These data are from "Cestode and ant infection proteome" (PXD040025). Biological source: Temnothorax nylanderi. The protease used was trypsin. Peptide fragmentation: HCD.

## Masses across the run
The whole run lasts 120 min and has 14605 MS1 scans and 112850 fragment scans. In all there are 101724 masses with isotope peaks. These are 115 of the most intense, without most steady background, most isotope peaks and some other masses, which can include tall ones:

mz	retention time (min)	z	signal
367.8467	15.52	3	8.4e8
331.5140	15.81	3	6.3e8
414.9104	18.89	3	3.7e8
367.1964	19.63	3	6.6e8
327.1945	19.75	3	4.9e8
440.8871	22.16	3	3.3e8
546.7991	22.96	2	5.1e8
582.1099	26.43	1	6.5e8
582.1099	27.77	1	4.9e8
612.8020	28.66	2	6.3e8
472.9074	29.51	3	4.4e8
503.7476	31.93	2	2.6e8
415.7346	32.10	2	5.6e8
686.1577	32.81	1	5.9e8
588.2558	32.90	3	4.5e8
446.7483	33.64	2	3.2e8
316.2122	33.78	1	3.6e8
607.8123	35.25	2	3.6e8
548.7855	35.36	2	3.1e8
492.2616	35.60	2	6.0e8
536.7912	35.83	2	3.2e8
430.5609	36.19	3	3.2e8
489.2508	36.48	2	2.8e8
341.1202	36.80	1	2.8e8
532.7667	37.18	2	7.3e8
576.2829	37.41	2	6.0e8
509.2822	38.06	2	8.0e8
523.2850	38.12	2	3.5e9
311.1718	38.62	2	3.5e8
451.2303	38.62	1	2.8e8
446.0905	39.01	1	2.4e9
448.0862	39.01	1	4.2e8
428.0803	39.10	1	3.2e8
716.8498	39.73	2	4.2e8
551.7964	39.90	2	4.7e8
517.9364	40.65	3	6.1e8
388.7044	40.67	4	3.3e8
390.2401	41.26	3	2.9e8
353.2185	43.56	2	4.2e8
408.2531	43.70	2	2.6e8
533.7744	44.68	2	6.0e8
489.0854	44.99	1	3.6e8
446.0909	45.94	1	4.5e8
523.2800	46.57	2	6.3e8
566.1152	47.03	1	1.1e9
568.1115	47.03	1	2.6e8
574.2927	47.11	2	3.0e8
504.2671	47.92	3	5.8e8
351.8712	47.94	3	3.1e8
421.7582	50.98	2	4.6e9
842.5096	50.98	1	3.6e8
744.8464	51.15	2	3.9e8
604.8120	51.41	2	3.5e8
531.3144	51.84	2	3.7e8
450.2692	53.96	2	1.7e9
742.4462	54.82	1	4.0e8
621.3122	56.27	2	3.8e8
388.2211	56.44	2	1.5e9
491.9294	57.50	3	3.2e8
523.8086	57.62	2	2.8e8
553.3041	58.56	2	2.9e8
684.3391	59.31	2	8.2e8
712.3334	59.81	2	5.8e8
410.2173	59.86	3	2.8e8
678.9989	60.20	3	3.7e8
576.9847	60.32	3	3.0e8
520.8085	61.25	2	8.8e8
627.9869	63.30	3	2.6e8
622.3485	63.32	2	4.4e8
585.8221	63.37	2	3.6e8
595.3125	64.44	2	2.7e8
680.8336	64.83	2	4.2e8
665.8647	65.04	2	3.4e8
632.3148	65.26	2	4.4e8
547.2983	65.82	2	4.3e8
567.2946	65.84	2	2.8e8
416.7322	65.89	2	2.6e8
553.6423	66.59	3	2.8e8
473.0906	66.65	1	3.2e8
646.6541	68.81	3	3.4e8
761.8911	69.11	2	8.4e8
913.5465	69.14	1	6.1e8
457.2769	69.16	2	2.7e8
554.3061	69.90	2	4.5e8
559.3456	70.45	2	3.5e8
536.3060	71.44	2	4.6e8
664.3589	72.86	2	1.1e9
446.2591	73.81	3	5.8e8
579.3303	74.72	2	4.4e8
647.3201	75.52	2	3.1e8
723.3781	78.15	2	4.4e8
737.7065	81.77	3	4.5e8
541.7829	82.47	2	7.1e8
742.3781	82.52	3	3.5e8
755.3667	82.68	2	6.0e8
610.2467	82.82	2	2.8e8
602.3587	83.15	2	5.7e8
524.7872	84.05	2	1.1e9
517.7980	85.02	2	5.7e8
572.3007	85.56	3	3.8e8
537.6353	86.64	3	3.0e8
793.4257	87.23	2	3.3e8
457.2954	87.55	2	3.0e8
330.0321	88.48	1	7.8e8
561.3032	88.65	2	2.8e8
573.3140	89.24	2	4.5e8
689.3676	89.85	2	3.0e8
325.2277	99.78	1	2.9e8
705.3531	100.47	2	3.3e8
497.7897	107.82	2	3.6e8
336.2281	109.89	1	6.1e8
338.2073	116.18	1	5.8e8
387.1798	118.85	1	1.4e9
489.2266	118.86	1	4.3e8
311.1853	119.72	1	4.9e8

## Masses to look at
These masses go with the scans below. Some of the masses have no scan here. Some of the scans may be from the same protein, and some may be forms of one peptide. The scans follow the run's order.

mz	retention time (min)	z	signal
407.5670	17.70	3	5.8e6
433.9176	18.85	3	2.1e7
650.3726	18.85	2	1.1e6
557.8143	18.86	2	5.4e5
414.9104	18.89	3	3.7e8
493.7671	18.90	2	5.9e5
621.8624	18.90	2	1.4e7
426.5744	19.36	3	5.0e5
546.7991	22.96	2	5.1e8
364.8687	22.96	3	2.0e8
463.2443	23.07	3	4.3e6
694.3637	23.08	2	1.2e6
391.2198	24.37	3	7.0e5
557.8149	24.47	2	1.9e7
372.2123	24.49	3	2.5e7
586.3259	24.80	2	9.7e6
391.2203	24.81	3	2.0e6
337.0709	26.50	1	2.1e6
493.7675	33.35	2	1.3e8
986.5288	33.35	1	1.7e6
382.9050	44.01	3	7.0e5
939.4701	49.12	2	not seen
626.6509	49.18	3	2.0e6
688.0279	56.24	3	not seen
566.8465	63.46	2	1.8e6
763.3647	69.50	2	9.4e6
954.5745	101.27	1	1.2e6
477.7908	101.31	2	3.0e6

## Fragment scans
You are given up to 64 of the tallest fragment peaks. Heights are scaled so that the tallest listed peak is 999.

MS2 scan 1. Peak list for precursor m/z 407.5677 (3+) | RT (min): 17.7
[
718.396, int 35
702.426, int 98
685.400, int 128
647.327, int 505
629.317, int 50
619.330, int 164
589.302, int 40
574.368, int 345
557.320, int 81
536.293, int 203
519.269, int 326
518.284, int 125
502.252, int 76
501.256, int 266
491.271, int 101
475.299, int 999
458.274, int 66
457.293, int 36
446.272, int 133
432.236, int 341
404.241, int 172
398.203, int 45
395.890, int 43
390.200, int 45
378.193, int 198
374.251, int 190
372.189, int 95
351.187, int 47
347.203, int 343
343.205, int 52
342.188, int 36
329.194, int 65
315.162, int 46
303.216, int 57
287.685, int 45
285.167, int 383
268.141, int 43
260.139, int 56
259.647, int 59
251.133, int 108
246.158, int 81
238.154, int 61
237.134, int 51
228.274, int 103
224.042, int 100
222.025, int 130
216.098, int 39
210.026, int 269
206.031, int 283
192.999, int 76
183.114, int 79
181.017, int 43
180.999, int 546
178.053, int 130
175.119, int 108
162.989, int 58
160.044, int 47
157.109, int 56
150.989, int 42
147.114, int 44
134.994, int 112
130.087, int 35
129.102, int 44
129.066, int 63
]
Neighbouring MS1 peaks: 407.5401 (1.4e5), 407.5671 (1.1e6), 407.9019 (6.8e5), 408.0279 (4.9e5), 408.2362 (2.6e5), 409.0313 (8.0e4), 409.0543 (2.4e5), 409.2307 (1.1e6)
What each peak is: 147.114 (y_1 +K) | 303.216 (y_2 +R) | 374.251 (y_3 +A) | 475.299 (y_4 +T) | 238.154 (y_4^2) | 574.368 (y_5 +V) | 287.685 (y_5^2) | 702.426 (y_6 +Q) | 285.167 (b_2 +RQ) | 432.236 (b_3 +F) | 519.269 (b_4 +S) | 260.139 (b_4^2) | 647.327 (b_5 +Q) | 129.102 (y_1-H2O) | 130.087 (y_1-NH3) | 457.293 (y_4-H2O) | 458.274 (y_4-NH3) | 685.400 (y_6-NH3) | 343.205 (y_6-NH3^2) | 268.141 (b_2-NH3) | 501.256 (b_4-H2O) | 251.133 (b_4-H2O^2) | 629.317 (b_5-H2O) | 315.162 (b_5-H2O^2) | 404.241 (a_3) | 491.271 (a_4) | 619.330 (a_5) | 216.098 (int(SQ)) | 329.194 (int(TAR))
Candidates: {"RQFSQVTARK": "99%"}

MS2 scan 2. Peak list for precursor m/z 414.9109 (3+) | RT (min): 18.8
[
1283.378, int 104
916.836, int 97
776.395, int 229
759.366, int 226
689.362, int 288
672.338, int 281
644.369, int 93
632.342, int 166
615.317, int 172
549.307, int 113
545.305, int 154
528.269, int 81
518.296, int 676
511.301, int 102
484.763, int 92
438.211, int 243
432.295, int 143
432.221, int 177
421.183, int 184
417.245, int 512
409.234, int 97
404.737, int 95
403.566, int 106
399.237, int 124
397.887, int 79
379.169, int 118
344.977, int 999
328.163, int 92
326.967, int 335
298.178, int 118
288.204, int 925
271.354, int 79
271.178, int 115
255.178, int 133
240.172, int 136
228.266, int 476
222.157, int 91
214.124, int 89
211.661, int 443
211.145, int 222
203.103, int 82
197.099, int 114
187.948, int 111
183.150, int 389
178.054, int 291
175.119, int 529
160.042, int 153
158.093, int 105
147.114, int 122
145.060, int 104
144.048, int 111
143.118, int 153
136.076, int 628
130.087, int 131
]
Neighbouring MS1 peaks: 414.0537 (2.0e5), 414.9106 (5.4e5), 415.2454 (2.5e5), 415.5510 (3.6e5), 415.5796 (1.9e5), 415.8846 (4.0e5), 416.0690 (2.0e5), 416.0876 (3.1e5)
What each peak is: 175.119 (y_1 +R) | 288.204 (y_2 +L) | 417.245 (y_3 +E) | 518.296 (y_4 +T) | 632.342 (y_5 +N) | 689.362 (y_6 +G) | 776.395 (y_7 +S) | 158.093 (y_1-NH3) | 271.178 (y_2-NH3) | 399.237 (y_3-H2O) | 615.317 (y_5-NH3) | 672.338 (y_6-NH3) | 759.366 (y_7-NH3) | 484.763 (y_9-H2O^2) | 549.307 (y_10-NH3^2) | 240.172 (b_2-NH3) | 404.737 (b_8-H2O^2) | 409.234 (parent-NH3^3) | 145.060 (int(SG)) | 183.150 (int(PL-CO)) | 211.145 (int(PL)) | 298.178 (int(PLS))
Candidates: {"KKPLSGNTELR": "99%"}

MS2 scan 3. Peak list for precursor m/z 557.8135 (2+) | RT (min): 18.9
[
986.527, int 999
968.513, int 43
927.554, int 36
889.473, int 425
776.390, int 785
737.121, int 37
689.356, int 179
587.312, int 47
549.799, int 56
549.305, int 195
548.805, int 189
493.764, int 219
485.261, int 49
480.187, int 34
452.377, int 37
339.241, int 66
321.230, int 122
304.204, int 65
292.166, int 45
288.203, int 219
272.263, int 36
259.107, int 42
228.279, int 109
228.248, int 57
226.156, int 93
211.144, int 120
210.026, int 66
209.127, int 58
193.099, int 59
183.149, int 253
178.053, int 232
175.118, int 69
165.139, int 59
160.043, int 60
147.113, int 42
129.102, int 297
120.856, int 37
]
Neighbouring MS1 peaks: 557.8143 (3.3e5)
Compared with scan 2, the neutral mass is about 128.10 Da lighter. Shared peaks include that scan's y_1, y_2, y_6 and y_7.
What each peak is: 175.118 (y_1 +R) | 288.203 (y_2 +L) | 689.356 (y_6) | 776.390 (y_7 +S) | 889.473 (y_8 +L) | 986.527 (y_9 +P) | 493.764 (y_9^2) | 226.156 (b_2 +KP) | 339.241 (b_3 +L) | 968.513 (y_9-H2O) | 485.261 (y_9-NH3^2) | 209.127 (b_2-NH3) | 321.230 (b_3-H2O) | 548.805 (parent-H2O^2) | 549.305 (parent-NH3^2) | 183.149 (int(PL-CO)) | 211.144 (int(PL))
Candidates: {"KPLSGNTELR": "99%"}

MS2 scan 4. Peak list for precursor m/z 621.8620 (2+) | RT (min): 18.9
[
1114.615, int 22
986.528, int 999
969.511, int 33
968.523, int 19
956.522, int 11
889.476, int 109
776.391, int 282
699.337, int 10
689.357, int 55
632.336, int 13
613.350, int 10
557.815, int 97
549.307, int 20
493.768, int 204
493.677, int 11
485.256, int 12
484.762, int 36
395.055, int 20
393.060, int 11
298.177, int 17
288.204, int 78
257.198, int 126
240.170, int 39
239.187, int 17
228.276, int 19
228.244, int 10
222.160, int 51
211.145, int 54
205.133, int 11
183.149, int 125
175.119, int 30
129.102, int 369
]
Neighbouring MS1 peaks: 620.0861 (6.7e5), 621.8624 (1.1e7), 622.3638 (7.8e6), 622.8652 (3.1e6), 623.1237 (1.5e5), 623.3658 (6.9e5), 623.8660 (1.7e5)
The same neutral mass as scan 2, in a different charge state and at about the same time. Recurring here: that scan's y_1, y_2, y_5, y_6 and y_7.
What each peak is: 175.119 (y_1 +R) | 288.204 (y_2 +L) | 632.336 (y_5 +NTE) | 689.357 (y_6 +G) | 776.391 (y_7 +S) | 889.476 (y_8 +L) | 986.528 (y_9 +P) | 493.768 (y_9^2) | 1114.615 (y_10 +K) | 557.815 (y_10^2) | 257.198 (b_2 +KK) | 968.523 (y_9-H2O) | 969.511 (y_9-NH3) | 484.762 (y_9-H2O^2) | 485.256 (y_9-NH3^2) | 549.307 (y_10-NH3^2) | 239.187 (b_2-H2O) | 240.170 (b_2-NH3) | 613.350 (parent-NH3^2) | 183.149 (int(PL-CO)) | 211.145 (int(PL)) | 298.177 (int(PLS))
Candidates: {"KKPLSGNTELR": "99%"}

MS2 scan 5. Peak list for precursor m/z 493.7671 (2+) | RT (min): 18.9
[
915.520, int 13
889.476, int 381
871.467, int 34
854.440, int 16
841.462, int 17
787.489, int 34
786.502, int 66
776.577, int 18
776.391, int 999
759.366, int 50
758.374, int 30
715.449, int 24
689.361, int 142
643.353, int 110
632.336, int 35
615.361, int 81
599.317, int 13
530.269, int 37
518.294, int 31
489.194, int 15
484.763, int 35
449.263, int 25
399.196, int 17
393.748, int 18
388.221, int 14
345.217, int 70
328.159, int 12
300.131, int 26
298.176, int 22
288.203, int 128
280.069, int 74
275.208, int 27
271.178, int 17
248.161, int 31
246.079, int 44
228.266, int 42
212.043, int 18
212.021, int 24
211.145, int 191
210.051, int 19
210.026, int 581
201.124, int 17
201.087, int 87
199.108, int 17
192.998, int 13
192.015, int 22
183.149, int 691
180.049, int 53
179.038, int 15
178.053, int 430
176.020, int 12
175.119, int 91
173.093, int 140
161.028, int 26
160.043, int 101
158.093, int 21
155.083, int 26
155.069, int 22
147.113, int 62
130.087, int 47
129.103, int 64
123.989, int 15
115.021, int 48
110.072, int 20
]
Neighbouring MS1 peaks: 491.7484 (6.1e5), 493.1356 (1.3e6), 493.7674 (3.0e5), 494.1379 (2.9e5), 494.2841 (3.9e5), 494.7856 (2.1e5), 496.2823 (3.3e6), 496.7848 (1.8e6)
Compared with scan 3, this peptide measures about 128.09 Da lighter. Recurring here: that scan's y_1, y_2, y_6, y_7 and y_8. Shifted by that mass: that scan's b_3 to 211.145 (b_2 here).
What each peak is: 175.119 (y_1 +R) | 288.203 (y_2 +L) | 518.294 (y_4 +TE) | 632.336 (y_5 +N) | 689.361 (y_6 +G) | 776.391 (y_7 +S) | 889.476 (y_8 +L) | 211.145 (b_2 +PL) | 298.176 (b_3 +S) | 158.093 (y_1-NH3) | 271.178 (y_2-NH3) | 758.374 (y_7-H2O) | 759.366 (y_7-NH3) | 871.467 (y_8-H2O) | 183.149 (a_2) | 484.763 (parent-H2O^2) | 201.124 (int(LS))
Candidates: {"PLSGNTELR": "99%"}

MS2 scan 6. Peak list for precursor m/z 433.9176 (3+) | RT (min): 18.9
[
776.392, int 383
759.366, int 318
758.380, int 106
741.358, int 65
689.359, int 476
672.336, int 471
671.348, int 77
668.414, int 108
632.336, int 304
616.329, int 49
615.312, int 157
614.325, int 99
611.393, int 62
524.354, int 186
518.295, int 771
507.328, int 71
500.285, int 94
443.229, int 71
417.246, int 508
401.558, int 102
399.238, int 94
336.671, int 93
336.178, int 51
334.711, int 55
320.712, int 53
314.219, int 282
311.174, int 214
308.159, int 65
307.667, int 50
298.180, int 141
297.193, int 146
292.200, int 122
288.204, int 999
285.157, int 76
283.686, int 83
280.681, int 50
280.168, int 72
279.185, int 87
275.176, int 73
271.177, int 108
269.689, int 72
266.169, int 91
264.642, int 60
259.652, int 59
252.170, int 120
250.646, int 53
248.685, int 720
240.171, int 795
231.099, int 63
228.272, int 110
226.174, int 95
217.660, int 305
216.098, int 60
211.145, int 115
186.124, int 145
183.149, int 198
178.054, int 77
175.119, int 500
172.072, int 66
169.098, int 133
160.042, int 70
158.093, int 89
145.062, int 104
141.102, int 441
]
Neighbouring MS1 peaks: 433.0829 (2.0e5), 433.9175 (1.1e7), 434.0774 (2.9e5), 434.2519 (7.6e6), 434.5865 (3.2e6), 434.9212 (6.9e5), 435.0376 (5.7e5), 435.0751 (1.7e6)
Relative to scan 2, this peptide measures about 57.02 Da heavier. The peaks in common include scan 2's y_1, y_2, y_3, y_4, y_5, y_6 and y_7.
What each peak is: 175.119 (y_1 +R) | 288.204 (y_2 +L) | 417.246 (y_3 +E) | 518.295 (y_4 +T) | 259.652 (y_4^2) | 632.336 (y_5 +N) | 689.359 (y_6 +G) | 776.392 (y_7 +S) | 186.124 (b_1 +(+57.02)-K) | 314.219 (b_2 +K) | 524.354 (b_4 +PL) | 611.393 (b_5 +S) | 668.414 (b_6 +G) | 334.711 (b_6^2) | 158.093 (y_1-NH3) | 271.177 (y_2-NH3) | 399.238 (y_3-H2O) | 500.285 (y_4-H2O) | 250.646 (y_4-H2O^2) | 614.325 (y_5-H2O) | 615.312 (y_5-NH3) | 307.667 (y_5-H2O^2) | 308.159 (y_5-NH3^2) | 671.348 (y_6-H2O) | 672.336 (y_6-NH3) | 336.178 (y_6-H2O^2) | 336.671 (y_6-NH3^2) | 758.380 (y_7-H2O) | 759.366 (y_7-NH3) | 297.193 (b_2-NH3) | 507.328 (b_4-NH3) | 145.062 (int(SG)) | 172.072 (int(GN)) | 183.149 (int(PL-CO)) | 211.145 (int(PL)) | 216.098 (int(NT)) | 231.099 (int(TE))
Candidates: {"(+57.02)-KKPLSGNTELR": "90%"}

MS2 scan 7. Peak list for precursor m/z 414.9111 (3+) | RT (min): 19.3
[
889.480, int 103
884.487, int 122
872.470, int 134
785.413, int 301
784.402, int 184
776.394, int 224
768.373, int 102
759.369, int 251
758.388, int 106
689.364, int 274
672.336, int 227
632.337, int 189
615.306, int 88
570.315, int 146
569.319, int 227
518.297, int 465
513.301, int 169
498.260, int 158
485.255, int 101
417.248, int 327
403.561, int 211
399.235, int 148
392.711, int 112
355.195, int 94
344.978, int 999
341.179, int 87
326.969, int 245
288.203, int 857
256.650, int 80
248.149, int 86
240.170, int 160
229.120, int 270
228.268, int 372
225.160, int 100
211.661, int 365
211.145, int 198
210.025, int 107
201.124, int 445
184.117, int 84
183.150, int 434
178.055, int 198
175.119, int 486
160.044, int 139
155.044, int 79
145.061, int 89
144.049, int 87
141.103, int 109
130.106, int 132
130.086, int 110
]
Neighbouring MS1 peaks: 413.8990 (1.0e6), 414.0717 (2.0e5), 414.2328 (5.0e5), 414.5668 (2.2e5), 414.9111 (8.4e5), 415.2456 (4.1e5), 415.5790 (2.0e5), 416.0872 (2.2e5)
Same precursor as scan 2. Shared peaks include scan 2's y_1, y_2, y_3, y_4, y_5, y_6 and y_7.
What each peak is: 175.119 (y_1 +R) | 288.203 (y_2 +L) | 417.248 (y_3 +E) | 518.297 (y_4 +T) | 632.337 (y_5 +N) | 689.364 (y_6 +G) | 776.394 (y_7 +S) | 889.480 (y_8 +L) | 399.235 (y_3-H2O) | 615.306 (y_5-NH3) | 672.336 (y_6-NH3) | 758.388 (y_7-H2O) | 759.369 (y_7-NH3) | 485.255 (y_9-NH3^2) | 240.170 (b_2-NH3)
Candidates: {"KKPLSGNTELR": "99%"}

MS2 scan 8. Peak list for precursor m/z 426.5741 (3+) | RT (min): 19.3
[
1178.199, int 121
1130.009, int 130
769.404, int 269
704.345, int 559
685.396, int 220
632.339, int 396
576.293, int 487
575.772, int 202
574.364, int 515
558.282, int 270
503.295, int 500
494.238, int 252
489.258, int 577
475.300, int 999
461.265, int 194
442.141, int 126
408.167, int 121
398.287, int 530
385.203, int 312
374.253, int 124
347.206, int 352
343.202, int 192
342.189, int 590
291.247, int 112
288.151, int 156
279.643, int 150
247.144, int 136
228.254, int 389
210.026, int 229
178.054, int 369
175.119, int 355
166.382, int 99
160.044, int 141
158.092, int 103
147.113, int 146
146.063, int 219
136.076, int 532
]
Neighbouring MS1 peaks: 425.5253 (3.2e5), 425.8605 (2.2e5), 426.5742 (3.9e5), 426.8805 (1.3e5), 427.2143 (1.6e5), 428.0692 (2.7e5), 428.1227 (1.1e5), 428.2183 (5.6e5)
Relative to scan 1, this peptide measures about 57.02 Da heavier. The peaks in common include scan 1's y_1, y_3, y_4 and y_5. Moved by the same mass: scan 1's b_2 to 342.189, b_3 to 489.258, b_4 to 576.293, b_5 to 704.345.
What each peak is: 147.113 (y_1 +K) | 374.253 (y_3 +AR) | 475.300 (y_4 +T) | 574.364 (y_5 +V) | 342.189 (b_2 +(+57.02)-RQ) | 489.258 (b_3 +F) | 576.293 (b_4 +S) | 704.345 (b_5 +Q) | 685.396 (y_6-NH3) | 343.202 (y_6-NH3^2) | 558.282 (b_4-H2O) | 279.643 (b_4-H2O^2) | 461.265 (a_3)
Candidates: {"(+57.02)-RQFSQVTARK": "70%"}

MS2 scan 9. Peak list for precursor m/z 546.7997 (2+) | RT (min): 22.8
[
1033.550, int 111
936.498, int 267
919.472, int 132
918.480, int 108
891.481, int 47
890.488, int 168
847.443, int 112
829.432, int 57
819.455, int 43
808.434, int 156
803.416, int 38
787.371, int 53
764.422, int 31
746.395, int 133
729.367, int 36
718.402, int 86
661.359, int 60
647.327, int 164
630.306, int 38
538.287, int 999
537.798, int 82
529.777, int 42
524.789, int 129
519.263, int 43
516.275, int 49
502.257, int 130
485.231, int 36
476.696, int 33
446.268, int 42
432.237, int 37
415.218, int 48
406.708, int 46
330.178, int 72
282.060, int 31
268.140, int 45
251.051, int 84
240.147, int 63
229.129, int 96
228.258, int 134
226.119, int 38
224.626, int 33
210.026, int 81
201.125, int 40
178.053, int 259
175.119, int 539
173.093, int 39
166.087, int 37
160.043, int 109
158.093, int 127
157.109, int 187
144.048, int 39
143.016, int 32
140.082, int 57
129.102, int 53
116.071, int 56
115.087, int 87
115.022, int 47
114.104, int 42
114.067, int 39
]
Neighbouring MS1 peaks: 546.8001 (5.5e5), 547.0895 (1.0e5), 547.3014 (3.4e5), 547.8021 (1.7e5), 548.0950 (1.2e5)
Compared with scan 1, the neutral mass is about 128.10 Da lighter. Shared peaks include that scan's b_3, b_4 and b_5. Shifted by that mass: scan 1's y_2 to 175.119 (y_1 here), y_5 to 446.268 (y_4 here).
What each peak is: 175.119 (y_1 +R) | 446.268 (y_4 +VTA) | 661.359 (y_6 +SQ) | 808.434 (y_7 +F) | 936.498 (y_8 +Q) | 432.237 (b_3 +RQF) | 519.263 (b_4 +S) | 647.327 (b_5 +Q) | 746.395 (b_6 +V) | 847.443 (b_7 +T) | 918.480 (b_8 +A) | 157.109 (y_1-H2O) | 158.093 (y_1-NH3) | 229.129 (y_2-NH3) | 330.178 (y_3-NH3) | 919.472 (y_8-NH3) | 268.140 (b_2-NH3) | 630.306 (b_5-NH3) | 729.367 (b_6-NH3) | 829.432 (b_7-H2O) | 415.218 (b_7-H2O^2) | 718.402 (a_6) | 890.488 (a_8) | 537.798 (parent-H2O^2) | 538.287 (parent-NH3^2) | 173.093 (int(TA)) | 201.125 (int(VT))
Candidates: {"RQFSQVTAR": "99%"}

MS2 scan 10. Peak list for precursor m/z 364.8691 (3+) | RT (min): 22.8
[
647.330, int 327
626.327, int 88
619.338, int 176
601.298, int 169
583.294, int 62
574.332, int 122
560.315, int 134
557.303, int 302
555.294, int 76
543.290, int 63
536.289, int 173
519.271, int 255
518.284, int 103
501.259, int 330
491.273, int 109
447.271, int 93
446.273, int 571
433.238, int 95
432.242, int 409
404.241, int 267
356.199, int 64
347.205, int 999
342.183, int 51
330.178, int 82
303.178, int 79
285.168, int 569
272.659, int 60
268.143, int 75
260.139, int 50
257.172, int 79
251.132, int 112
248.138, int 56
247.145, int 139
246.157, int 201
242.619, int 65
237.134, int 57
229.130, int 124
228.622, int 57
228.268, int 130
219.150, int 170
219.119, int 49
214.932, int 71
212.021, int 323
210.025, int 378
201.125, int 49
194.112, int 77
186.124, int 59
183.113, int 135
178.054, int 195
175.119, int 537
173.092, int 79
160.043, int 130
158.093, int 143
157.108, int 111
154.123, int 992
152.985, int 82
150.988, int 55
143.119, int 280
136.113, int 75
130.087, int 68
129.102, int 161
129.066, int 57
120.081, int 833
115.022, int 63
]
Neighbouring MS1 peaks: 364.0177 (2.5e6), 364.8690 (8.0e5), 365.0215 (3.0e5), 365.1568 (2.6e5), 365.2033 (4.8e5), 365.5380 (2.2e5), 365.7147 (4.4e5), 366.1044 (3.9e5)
Same neutral mass as scan 9, at another charge and at about the same time. The peaks in common include that scan's b_3, b_4, b_5, y_1 and y_4.
What each peak is: 175.119 (y_1 +R) | 246.157 (y_2 +A) | 347.205 (y_3 +T) | 446.273 (y_4 +V) | 574.332 (y_5 +Q) | 285.168 (b_2 +RQ) | 432.242 (b_3 +F) | 519.271 (b_4 +S) | 260.139 (b_4^2) | 647.330 (b_5 +Q) | 157.108 (y_1-H2O) | 158.093 (y_1-NH3) | 229.130 (y_2-NH3) | 330.178 (y_3-NH3) | 557.303 (y_5-NH3) | 268.143 (b_2-NH3) | 501.259 (b_4-H2O) | 251.132 (b_4-H2O^2) | 257.172 (a_2) | 404.241 (a_3) | 491.273 (a_4) | 173.092 (int(TA)) | 183.113 (int(VT-H2O)) | 201.125 (int(VT)) | 120.081 (F immonium)
Candidates: {"RQFSQVTAR": "99%"}

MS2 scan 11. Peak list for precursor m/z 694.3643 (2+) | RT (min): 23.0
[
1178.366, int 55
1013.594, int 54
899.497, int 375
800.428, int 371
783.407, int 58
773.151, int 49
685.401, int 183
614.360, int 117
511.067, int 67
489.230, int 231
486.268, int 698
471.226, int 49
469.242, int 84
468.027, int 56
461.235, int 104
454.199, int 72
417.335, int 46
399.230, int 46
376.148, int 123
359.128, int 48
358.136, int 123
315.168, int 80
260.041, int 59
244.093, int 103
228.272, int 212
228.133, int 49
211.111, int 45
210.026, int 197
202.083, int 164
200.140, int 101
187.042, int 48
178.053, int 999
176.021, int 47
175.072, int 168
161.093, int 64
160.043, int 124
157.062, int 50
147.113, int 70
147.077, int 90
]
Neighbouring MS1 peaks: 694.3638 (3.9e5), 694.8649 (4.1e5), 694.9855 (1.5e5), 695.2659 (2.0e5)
What each peak is: 147.113 (y_1 +K) | 486.268 (y_4 +PNQ) | 614.360 (y_5 +K) | 685.401 (y_6 +A) | 800.428 (y_7 +D) | 899.497 (y_8 +V) | 175.072 (b_2 +SS) | 376.148 (b_4 +SN) | 489.230 (b_5 +L) | 469.242 (y_4-NH3) | 783.407 (y_7-NH3) | 157.062 (b_2-H2O) | 244.093 (b_3-H2O) | 358.136 (b_4-H2O) | 471.226 (b_5-H2O) | 147.077 (a_2) | 461.235 (a_5) | 200.140 (int(AK)) | 202.083 (int(SN)) | 228.133 (int(NL)) | 315.168 (int(SNL))
Candidates: {"SSSNLVDAKPNQK": "99%"}

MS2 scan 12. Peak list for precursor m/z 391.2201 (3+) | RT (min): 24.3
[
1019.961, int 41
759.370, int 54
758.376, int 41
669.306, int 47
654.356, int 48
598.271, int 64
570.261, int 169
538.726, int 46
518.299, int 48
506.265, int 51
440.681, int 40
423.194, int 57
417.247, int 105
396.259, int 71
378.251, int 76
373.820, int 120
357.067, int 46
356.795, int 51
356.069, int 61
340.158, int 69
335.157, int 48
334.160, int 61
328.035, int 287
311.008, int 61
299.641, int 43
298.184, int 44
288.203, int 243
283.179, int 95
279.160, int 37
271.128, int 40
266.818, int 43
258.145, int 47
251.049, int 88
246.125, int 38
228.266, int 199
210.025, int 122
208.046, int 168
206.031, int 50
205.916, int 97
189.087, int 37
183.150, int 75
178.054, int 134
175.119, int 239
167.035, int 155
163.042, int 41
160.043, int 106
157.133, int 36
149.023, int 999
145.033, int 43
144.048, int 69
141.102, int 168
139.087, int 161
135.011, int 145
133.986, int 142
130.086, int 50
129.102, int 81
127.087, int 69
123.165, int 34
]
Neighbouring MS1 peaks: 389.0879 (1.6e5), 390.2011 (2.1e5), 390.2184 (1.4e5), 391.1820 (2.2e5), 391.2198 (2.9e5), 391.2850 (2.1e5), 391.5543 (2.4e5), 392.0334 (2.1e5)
What each peak is: 175.119 (y_1 +R) | 288.203 (y_2 +L) | 417.247 (y_3 +E) | 518.299 (y_4 +T) | 283.179 (b_2 +(+57.02)-KP) | 396.259 (b_3 +L) | 654.356 (b_6 +SGN) | 758.376 (y_7-H2O) | 759.370 (y_7-NH3) | 378.251 (b_3-H2O)
Candidates: {"(+57.02)-KPLSGNTELR": "40%", "K(+57.02)PLSGNTELR": "5%"}
The site of the modification is ambiguous.

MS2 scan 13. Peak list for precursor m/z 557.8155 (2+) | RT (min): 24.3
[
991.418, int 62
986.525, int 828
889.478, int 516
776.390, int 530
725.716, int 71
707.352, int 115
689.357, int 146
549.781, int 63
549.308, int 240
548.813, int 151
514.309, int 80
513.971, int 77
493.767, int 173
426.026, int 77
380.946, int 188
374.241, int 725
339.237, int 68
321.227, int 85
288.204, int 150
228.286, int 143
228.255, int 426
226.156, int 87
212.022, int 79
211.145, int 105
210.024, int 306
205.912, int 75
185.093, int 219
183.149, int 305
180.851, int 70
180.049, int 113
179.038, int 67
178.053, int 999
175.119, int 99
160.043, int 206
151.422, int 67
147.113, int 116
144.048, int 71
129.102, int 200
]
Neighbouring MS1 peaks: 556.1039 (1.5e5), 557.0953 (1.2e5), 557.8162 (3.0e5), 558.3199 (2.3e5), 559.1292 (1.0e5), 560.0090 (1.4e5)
The same precursor as scan 3, but 5 min later. Recurring here: scan 3's b_3, y_1, y_2, y_6, y_7, y_8, y_9 and y_9^2.
What each peak is: 175.119 (y_1 +R) | 288.204 (y_2 +L) | 689.357 (y_6) | 776.390 (y_7 +S) | 889.478 (y_8 +L) | 986.525 (y_9 +P) | 493.767 (y_9^2) | 226.156 (b_2 +KP) | 339.237 (b_3 +L) | 321.227 (b_3-H2O) | 548.813 (parent-H2O^2) | 549.308 (parent-NH3^2)
Candidates: {"KPLSGNTELR": "99%"}

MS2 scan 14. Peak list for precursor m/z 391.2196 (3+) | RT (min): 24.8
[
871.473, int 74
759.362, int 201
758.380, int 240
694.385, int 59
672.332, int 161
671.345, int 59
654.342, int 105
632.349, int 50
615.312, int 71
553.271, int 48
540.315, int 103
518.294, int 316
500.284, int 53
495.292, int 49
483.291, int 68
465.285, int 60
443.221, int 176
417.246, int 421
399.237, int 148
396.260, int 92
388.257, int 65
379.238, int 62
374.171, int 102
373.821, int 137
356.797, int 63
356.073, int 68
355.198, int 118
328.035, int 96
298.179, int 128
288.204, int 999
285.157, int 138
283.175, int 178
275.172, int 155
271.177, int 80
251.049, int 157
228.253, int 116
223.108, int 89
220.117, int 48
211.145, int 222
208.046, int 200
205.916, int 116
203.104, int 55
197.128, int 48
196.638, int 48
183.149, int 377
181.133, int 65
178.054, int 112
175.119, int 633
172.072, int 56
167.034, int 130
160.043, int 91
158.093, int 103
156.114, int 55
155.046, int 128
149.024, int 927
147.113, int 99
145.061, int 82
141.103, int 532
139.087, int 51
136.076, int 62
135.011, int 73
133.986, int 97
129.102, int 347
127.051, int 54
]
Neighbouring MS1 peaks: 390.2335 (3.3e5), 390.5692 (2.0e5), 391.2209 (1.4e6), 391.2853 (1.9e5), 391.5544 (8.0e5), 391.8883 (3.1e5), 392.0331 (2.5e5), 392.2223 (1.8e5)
Relative to scan 13, the neutral mass is about 57.02 Da heavier. Shared peaks include scan 13's y_1 and y_2. Moved by the same mass: that scan's b_2 to 283.175, b_3 to 396.260.
What each peak is: 175.119 (y_1 +R) | 288.204 (y_2 +L) | 417.246 (y_3 +E) | 518.294 (y_4 +T) | 283.175 (b_2 +(+57.02)-KP) | 396.260 (b_3 +L) | 483.291 (b_4 +S) | 540.315 (b_5 +G) | 158.093 (y_1-NH3) | 271.177 (y_2-NH3) | 399.237 (y_3-H2O) | 500.284 (y_4-H2O) | 615.312 (y_5-NH3) | 671.345 (y_6-H2O) | 672.332 (y_6-NH3) | 758.380 (y_7-H2O) | 759.362 (y_7-NH3) | 379.238 (b_3-NH3) | 465.285 (b_4-H2O) | 127.051 (int(SG-H2O)) | 145.061 (int(SG)) | 172.072 (int(GN)) | 183.149 (int(PL-CO)) | 211.145 (int(PL)) | 298.179 (int(PLS)) | 355.198 (int(PLSG))
Candidates: {"(+57.02)-KPLSGNTELR": "60%"}

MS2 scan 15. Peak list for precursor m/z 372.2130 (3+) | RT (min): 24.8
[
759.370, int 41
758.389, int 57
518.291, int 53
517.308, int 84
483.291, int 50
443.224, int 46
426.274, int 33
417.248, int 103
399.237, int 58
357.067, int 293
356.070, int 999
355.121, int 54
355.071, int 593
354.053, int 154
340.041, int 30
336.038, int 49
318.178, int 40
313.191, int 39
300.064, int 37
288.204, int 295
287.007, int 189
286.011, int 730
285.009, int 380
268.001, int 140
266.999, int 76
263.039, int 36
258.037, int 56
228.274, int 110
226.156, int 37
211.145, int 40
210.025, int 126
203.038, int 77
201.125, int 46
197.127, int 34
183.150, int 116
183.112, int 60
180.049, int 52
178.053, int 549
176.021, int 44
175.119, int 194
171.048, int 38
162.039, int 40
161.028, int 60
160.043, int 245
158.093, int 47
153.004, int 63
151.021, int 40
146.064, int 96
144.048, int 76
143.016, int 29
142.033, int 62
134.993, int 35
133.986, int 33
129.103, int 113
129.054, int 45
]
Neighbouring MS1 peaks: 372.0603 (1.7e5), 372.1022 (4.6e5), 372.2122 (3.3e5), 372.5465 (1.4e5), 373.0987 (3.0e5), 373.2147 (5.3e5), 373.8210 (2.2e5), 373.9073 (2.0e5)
Same neutral mass as scan 13, in a different charge state. Shared peaks include that scan's b_2, y_1 and y_2.
What each peak is: 175.119 (y_1 +R) | 288.204 (y_2 +L) | 417.248 (y_3 +E) | 518.291 (y_4 +T) | 226.156 (b_2 +KP) | 426.274 (b_4 +LS) | 483.291 (b_5 +G) | 158.093 (y_1-NH3) | 399.237 (y_3-H2O) | 758.389 (y_7-H2O) | 759.370 (y_7-NH3)
Candidates: {"KPLSGNTELR": "90%"}

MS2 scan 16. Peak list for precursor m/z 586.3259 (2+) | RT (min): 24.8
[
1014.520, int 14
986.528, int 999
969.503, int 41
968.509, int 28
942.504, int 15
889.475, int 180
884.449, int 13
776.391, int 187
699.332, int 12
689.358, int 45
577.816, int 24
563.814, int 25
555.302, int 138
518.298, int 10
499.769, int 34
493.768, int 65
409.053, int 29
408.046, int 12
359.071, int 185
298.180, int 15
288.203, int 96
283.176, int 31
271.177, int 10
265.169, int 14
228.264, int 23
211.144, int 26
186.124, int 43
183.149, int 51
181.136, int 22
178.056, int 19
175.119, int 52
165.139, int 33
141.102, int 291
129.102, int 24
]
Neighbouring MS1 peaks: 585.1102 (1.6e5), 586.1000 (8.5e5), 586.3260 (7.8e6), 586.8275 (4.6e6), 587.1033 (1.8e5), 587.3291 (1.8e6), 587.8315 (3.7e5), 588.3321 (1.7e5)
Against scan 15, this peptide measures about 57.02 Da heavier. The peaks in common include that scan's y_1, y_2 and y_4. Shifted by that mass: that scan's b_2 to 283.176.
What each peak is: 175.119 (y_1 +R) | 288.203 (y_2 +L) | 518.298 (y_4 +TE) | 689.358 (y_6 +GN) | 776.391 (y_7 +S) | 889.475 (y_8 +L) | 986.528 (y_9 +P) | 493.768 (y_9^2) | 186.124 (b_1 +(+57.02)-K) | 283.176 (b_2 +P) | 884.449 (b_8) | 271.177 (y_2-NH3) | 968.509 (y_9-H2O) | 969.503 (y_9-NH3) | 265.169 (b_2-H2O) | 577.816 (parent-NH3^2) | 183.149 (int(PL-CO)) | 211.144 (int(PL))
Candidates: {"(+57.02)-KPLSGNTELR": "80%", "K(+57.02)PLSGNTELR": "5%"}
The site of the modification is ambiguous.

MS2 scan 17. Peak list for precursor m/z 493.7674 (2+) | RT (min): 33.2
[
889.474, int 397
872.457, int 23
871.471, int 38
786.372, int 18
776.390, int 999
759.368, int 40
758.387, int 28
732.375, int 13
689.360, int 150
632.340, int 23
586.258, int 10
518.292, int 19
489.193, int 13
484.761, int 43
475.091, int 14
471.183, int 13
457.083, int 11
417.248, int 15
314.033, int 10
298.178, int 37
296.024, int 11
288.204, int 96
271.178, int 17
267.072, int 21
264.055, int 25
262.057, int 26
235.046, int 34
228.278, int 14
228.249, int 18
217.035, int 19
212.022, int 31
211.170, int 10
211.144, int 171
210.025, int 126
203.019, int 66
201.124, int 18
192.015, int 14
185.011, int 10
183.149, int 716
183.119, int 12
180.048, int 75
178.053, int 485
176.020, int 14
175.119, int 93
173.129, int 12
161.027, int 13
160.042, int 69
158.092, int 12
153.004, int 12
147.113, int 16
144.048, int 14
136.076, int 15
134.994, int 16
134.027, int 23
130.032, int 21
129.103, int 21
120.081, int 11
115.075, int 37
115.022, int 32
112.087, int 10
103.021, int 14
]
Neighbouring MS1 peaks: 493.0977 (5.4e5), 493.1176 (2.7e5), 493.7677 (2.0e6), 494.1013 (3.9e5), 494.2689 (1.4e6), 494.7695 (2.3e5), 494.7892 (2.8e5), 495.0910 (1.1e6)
The same precursor as scan 5, but 14 min later. Recurring here: scan 5's b_3, y_1, y_2, y_4, y_5, y_6, y_7 and y_8.
What each peak is: 175.119 (y_1 +R) | 288.204 (y_2 +L) | 417.248 (y_3 +E) | 518.292 (y_4 +T) | 632.340 (y_5 +N) | 689.360 (y_6 +G) | 776.390 (y_7 +S) | 889.474 (y_8 +L) | 211.144 (b_2 +PL) | 298.178 (b_3 +S) | 158.092 (y_1-NH3) | 271.178 (y_2-NH3) | 758.387 (y_7-H2O) | 759.368 (y_7-NH3) | 871.471 (y_8-H2O) | 872.457 (y_8-NH3) | 183.149 (a_2) | 484.761 (parent-H2O^2) | 173.129 (int(LS-CO)) | 201.124 (int(LS)) | 112.087 (R-NH3 immonium)
Candidates: {"PLSGNTELR": "99%"}

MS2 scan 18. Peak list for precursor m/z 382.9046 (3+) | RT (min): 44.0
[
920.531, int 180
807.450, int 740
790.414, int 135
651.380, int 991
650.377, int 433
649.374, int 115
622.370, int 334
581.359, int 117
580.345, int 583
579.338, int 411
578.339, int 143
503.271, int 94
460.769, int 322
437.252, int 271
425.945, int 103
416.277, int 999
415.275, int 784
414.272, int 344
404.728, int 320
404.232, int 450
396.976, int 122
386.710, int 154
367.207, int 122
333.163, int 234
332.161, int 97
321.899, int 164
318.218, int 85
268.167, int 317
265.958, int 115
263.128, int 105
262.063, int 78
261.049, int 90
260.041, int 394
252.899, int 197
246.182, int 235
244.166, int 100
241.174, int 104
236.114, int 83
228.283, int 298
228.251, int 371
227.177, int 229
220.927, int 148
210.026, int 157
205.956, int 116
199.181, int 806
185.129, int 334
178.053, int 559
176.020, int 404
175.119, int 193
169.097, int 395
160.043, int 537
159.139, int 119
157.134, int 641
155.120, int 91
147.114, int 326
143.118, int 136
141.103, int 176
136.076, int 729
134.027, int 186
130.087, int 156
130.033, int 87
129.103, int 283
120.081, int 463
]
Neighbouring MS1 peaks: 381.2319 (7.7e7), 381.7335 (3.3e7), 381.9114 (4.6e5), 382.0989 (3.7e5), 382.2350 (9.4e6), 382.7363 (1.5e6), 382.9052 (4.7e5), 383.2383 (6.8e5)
What each peak is: 175.119 (y_1 +R) | 437.252 (y_3 +VY) | 622.370 (y_4 +K(+57.02)) | 807.450 (y_6 +GQ) | 404.232 (y_6^2) | 920.531 (y_7 +I) | 460.769 (y_7^2) | 227.177 (b_2 +II) | 367.207 (y_5-NH3^2) | 790.414 (y_6-NH3) | 199.181 (a_2) | 136.076 (Y immonium)
Candidates: {"IIIGQK(+57.02)VYR": "90%"}

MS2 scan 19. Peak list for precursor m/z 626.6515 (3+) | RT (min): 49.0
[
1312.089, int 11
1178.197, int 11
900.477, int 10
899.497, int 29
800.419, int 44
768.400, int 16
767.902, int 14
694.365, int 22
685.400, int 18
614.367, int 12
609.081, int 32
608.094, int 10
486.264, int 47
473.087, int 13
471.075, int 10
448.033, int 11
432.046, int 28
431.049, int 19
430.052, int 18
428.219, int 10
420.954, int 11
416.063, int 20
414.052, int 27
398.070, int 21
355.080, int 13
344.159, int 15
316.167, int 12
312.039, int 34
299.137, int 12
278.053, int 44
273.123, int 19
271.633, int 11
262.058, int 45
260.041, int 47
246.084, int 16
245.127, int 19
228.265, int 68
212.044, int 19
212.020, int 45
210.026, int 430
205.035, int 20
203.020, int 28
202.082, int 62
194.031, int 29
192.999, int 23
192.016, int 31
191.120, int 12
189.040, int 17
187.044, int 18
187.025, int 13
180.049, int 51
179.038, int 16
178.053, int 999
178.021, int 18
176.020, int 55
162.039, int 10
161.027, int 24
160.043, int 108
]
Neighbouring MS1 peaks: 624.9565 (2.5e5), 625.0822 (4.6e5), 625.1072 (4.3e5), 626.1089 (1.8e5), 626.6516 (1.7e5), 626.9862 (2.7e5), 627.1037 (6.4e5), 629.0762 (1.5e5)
Relative to scan 11, this peptide measures about 490.22 Da heavier. Shared peaks include scan 11's y_4, y_5, y_6, y_7 and y_8.
What each peak is: 486.264 (y_4) | 614.367 (y_5 +K) | 685.400 (y_6 +A) | 800.419 (y_7 +D) | 899.497 (y_8 +V) | 694.365 (y_13^2) | 767.902 (y_14^2 +F) | 202.082 (b_3 +SGG) | 273.123 (b_4 +A) | 344.159 (b_5 +A) | 245.127 (a_4) | 768.400 (y_14^2 isotope)
Candidates: {"SGGAAFSSSNLVDAKPNQK": "90%"}

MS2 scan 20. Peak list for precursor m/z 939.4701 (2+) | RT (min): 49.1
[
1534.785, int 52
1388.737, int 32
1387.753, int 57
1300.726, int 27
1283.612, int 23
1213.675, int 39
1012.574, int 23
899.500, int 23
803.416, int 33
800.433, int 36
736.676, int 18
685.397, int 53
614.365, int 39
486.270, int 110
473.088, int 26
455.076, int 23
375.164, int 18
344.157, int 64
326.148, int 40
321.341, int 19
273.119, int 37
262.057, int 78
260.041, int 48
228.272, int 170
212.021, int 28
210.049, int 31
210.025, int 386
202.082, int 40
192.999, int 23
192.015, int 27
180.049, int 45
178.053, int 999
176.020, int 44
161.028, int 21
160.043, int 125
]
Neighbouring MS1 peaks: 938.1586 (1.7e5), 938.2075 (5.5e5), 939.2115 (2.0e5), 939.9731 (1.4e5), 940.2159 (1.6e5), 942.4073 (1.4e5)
The same neutral mass as scan 19, at another charge and at about the same time. Shared peaks include scan 19's b_3, b_4, b_5, y_4, y_5, y_6, y_7 and y_8.
What each peak is: 486.270 (y_4) | 614.365 (y_5 +K) | 685.397 (y_6 +A) | 800.433 (y_7 +D) | 899.500 (y_8 +V) | 1012.574 (y_9 +L) | 1213.675 (y_11 +SN) | 1534.785 (y_14 +FSS) | 803.416 (y_15^2 +A) | 202.082 (b_3 +SGG) | 273.119 (b_4 +A) | 344.157 (b_5 +A) | 326.148 (b_5-H2O)
Candidates: {"SGGAAFSSSNLVDAKPNQK": "99%"}

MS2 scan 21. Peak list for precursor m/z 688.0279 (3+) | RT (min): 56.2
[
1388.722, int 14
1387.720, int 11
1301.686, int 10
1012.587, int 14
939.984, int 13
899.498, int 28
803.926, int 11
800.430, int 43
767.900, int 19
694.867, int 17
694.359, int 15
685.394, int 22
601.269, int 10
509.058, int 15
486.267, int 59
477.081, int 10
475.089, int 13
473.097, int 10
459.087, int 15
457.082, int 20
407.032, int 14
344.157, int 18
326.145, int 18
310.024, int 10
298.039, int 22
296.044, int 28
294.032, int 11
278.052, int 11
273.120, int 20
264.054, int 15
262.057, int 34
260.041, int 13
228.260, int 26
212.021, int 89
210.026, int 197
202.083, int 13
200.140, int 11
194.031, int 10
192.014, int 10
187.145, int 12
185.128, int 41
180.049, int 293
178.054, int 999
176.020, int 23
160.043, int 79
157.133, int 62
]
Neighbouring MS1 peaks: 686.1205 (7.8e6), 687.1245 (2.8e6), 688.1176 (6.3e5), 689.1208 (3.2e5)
Relative to scan 19, this peptide measures about 184.13 Da heavier. Recurring here: scan 19's y_4, y_6, y_7, y_8, y_13^2 and y_14^2.
What each peak is: 486.267 (y_4) | 685.394 (y_6 +AK) | 800.430 (y_7 +D) | 899.498 (y_8 +V) | 1012.587 (y_9 +L) | 1387.720 (y_13) | 694.359 (y_13^2) | 767.900 (y_14^2 +F) | 185.128 (b_2 +IA) | 157.133 (a_2) | 694.867 (y_13^2 isotope) | 1388.722 (y_13 isotope)
Candidates: {"IASGGAAFSSSNLVDAKPNQK": "90%"}

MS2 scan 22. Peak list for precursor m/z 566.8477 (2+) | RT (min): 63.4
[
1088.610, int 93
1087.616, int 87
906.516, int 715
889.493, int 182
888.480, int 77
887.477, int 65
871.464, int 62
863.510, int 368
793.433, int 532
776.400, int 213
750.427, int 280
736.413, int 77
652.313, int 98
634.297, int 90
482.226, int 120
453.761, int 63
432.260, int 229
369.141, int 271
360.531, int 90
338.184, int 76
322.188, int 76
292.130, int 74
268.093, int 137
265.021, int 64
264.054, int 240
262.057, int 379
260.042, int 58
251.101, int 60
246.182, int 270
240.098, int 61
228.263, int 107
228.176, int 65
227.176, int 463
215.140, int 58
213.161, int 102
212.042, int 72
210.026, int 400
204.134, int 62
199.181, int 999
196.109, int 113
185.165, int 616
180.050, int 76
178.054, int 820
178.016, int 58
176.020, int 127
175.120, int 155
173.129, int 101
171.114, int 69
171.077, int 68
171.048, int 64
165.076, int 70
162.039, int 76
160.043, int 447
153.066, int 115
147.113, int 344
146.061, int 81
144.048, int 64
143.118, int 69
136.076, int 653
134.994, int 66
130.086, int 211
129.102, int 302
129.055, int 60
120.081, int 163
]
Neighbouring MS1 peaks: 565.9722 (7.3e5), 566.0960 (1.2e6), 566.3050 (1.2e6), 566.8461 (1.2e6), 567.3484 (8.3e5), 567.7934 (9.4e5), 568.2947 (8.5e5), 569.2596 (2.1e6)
Against scan 18, the neutral mass is about 14.01 Da lighter. Shared peaks include that scan's b_2 and y_1. Moved by the same mass, divided by the ion's charge: scan 18's y_6 to 793.433, y_7 to 906.516, y_7^2 to 453.761.
What each peak is: 175.120 (y_1 +R) | 338.184 (y_2 +Y) | 736.413 (y_5 +QK(+43.01)V) | 793.433 (y_6 +G) | 906.516 (y_7 +I) | 453.761 (y_7^2) | 227.176 (b_2 +II) | 776.400 (y_6-NH3) | 889.493 (y_7-NH3) | 199.181 (a_2) | 136.076 (Y immonium)
Candidates: {"IIIGQK(+43.01)VYR": "90%"}

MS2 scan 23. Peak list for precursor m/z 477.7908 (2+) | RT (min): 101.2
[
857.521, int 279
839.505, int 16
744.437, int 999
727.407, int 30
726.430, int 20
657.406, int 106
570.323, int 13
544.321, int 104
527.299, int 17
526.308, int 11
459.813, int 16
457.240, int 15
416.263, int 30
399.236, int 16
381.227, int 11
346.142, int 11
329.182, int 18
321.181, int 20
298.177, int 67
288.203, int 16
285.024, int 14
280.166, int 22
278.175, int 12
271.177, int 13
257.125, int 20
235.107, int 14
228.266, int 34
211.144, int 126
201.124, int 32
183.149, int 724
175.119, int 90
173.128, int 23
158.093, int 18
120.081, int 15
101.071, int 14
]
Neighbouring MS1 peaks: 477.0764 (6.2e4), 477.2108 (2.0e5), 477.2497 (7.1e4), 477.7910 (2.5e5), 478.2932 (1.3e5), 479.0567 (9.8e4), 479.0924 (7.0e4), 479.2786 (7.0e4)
What each peak is: 175.119 (y_1 +R) | 288.203 (y_2 +L) | 416.263 (y_3 +Q) | 544.321 (y_4 +Q) | 657.406 (y_5 +L) | 744.437 (y_6 +S) | 857.521 (y_7 +I) | 211.144 (b_2 +PI) | 298.177 (b_3 +S) | 158.093 (y_1-NH3) | 271.177 (y_2-NH3) | 399.236 (y_3-NH3) | 526.308 (y_4-H2O) | 527.299 (y_4-NH3) | 726.430 (y_6-H2O) | 727.407 (y_6-NH3) | 839.505 (y_7-H2O) | 280.166 (b_3-H2O) | 183.149 (a_2) | 173.128 (int(IS-CO)) | 201.124 (int(IS)) | 257.125 (int(QQ)) | 329.182 (int(SLQ)) | 457.240 (int(SLQQ)) | 101.071 (Q immonium)
Candidates: {"PISLQQLR": "99%"}

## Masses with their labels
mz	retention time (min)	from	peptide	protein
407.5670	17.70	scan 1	RQFSQVTARK	Apolipophorins (A0A4S2KSG0)
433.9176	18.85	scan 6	(+57.02)-KKPLSGNTELR	Apolipophorins (A0A4S2KSG0)
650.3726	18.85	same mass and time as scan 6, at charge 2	(+57.02)-KKPLSGNTELR	Apolipophorins (A0A4S2KSG0)
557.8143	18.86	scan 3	KPLSGNTELR	Apolipophorins (A0A4S2KSG0)
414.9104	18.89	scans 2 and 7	KKPLSGNTELR	Apolipophorins (A0A4S2KSG0)
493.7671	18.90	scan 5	PLSGNTELR	Apolipophorins (A0A4S2KSG0)
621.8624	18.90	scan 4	KKPLSGNTELR	Apolipophorins (A0A4S2KSG0)
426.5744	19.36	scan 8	(+57.02)-RQFSQVTARK (uncertain)	Apolipophorins (A0A4S2KSG0), if the peptide is right
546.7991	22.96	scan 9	RQFSQVTAR	Apolipophorins (A0A4S2KSG0)
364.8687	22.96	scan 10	RQFSQVTAR	Apolipophorins (A0A4S2KSG0)
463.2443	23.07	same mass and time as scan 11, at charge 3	SSSNLVDAKPNQK	Apolipophorins (A0A4S2KSG0)
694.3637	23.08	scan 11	SSSNLVDAKPNQK	Apolipophorins (A0A4S2KSG0)
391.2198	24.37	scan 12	(+57.02)-KPLSGNTELR (only a guess)	Apolipophorins (A0A4S2KSG0), if the peptide is right
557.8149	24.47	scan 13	KPLSGNTELR	Apolipophorins (A0A4S2KSG0)
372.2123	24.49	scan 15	KPLSGNTELR	Apolipophorins (A0A4S2KSG0)
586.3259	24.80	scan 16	(+57.02)-KPLSGNTELR (site uncertain)	Apolipophorins (A0A4S2KSG0)
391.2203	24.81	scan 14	(+57.02)-KPLSGNTELR (uncertain)	Apolipophorins (A0A4S2KSG0), if the peptide is right
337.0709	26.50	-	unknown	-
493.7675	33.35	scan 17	PLSGNTELR	Apolipophorins (A0A4S2KSG0)
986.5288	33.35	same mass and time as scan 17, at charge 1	PLSGNTELR	Apolipophorins (A0A4S2KSG0)
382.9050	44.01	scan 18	IIIGQK(+57.02)VYR	Apolipophorins (A0A4S2KSG0)
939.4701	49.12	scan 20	SGGAAFSSSNLVDAKPNQK	Apolipophorins (A0A4S2KSG0)
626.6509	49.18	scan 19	SGGAAFSSSNLVDAKPNQK	Apolipophorins (A0A4S2KSG0)
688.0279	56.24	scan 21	IASGGAAFSSSNLVDAKPNQK	Apolipophorins (A0A4S2KSG0)
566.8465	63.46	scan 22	IIIGQK(+43.01)VYR	Apolipophorins (A0A4S2KSG0)
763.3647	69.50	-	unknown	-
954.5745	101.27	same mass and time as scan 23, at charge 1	PISLQQLR	Apolipophorins (A0A4S2KSG0)
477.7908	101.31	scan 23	PISLQQLR	Apolipophorins (A0A4S2KSG0)

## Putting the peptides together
- Scans 1, 2, 3, 4, 5, 6, 7, 9, 10, 11, 13, 15, 16, 17, 18, 19, 20, 21, 22 and 23: 10 peptides of Apolipophorins (DBV15_00558, A0A4S2KSG0, Temnothorax longispinosus). These scans cover residues 3276-3292, 3333-3343 and 3359-3389 of its 3437 residues. Scans 8, 12 and 14 may belong here too.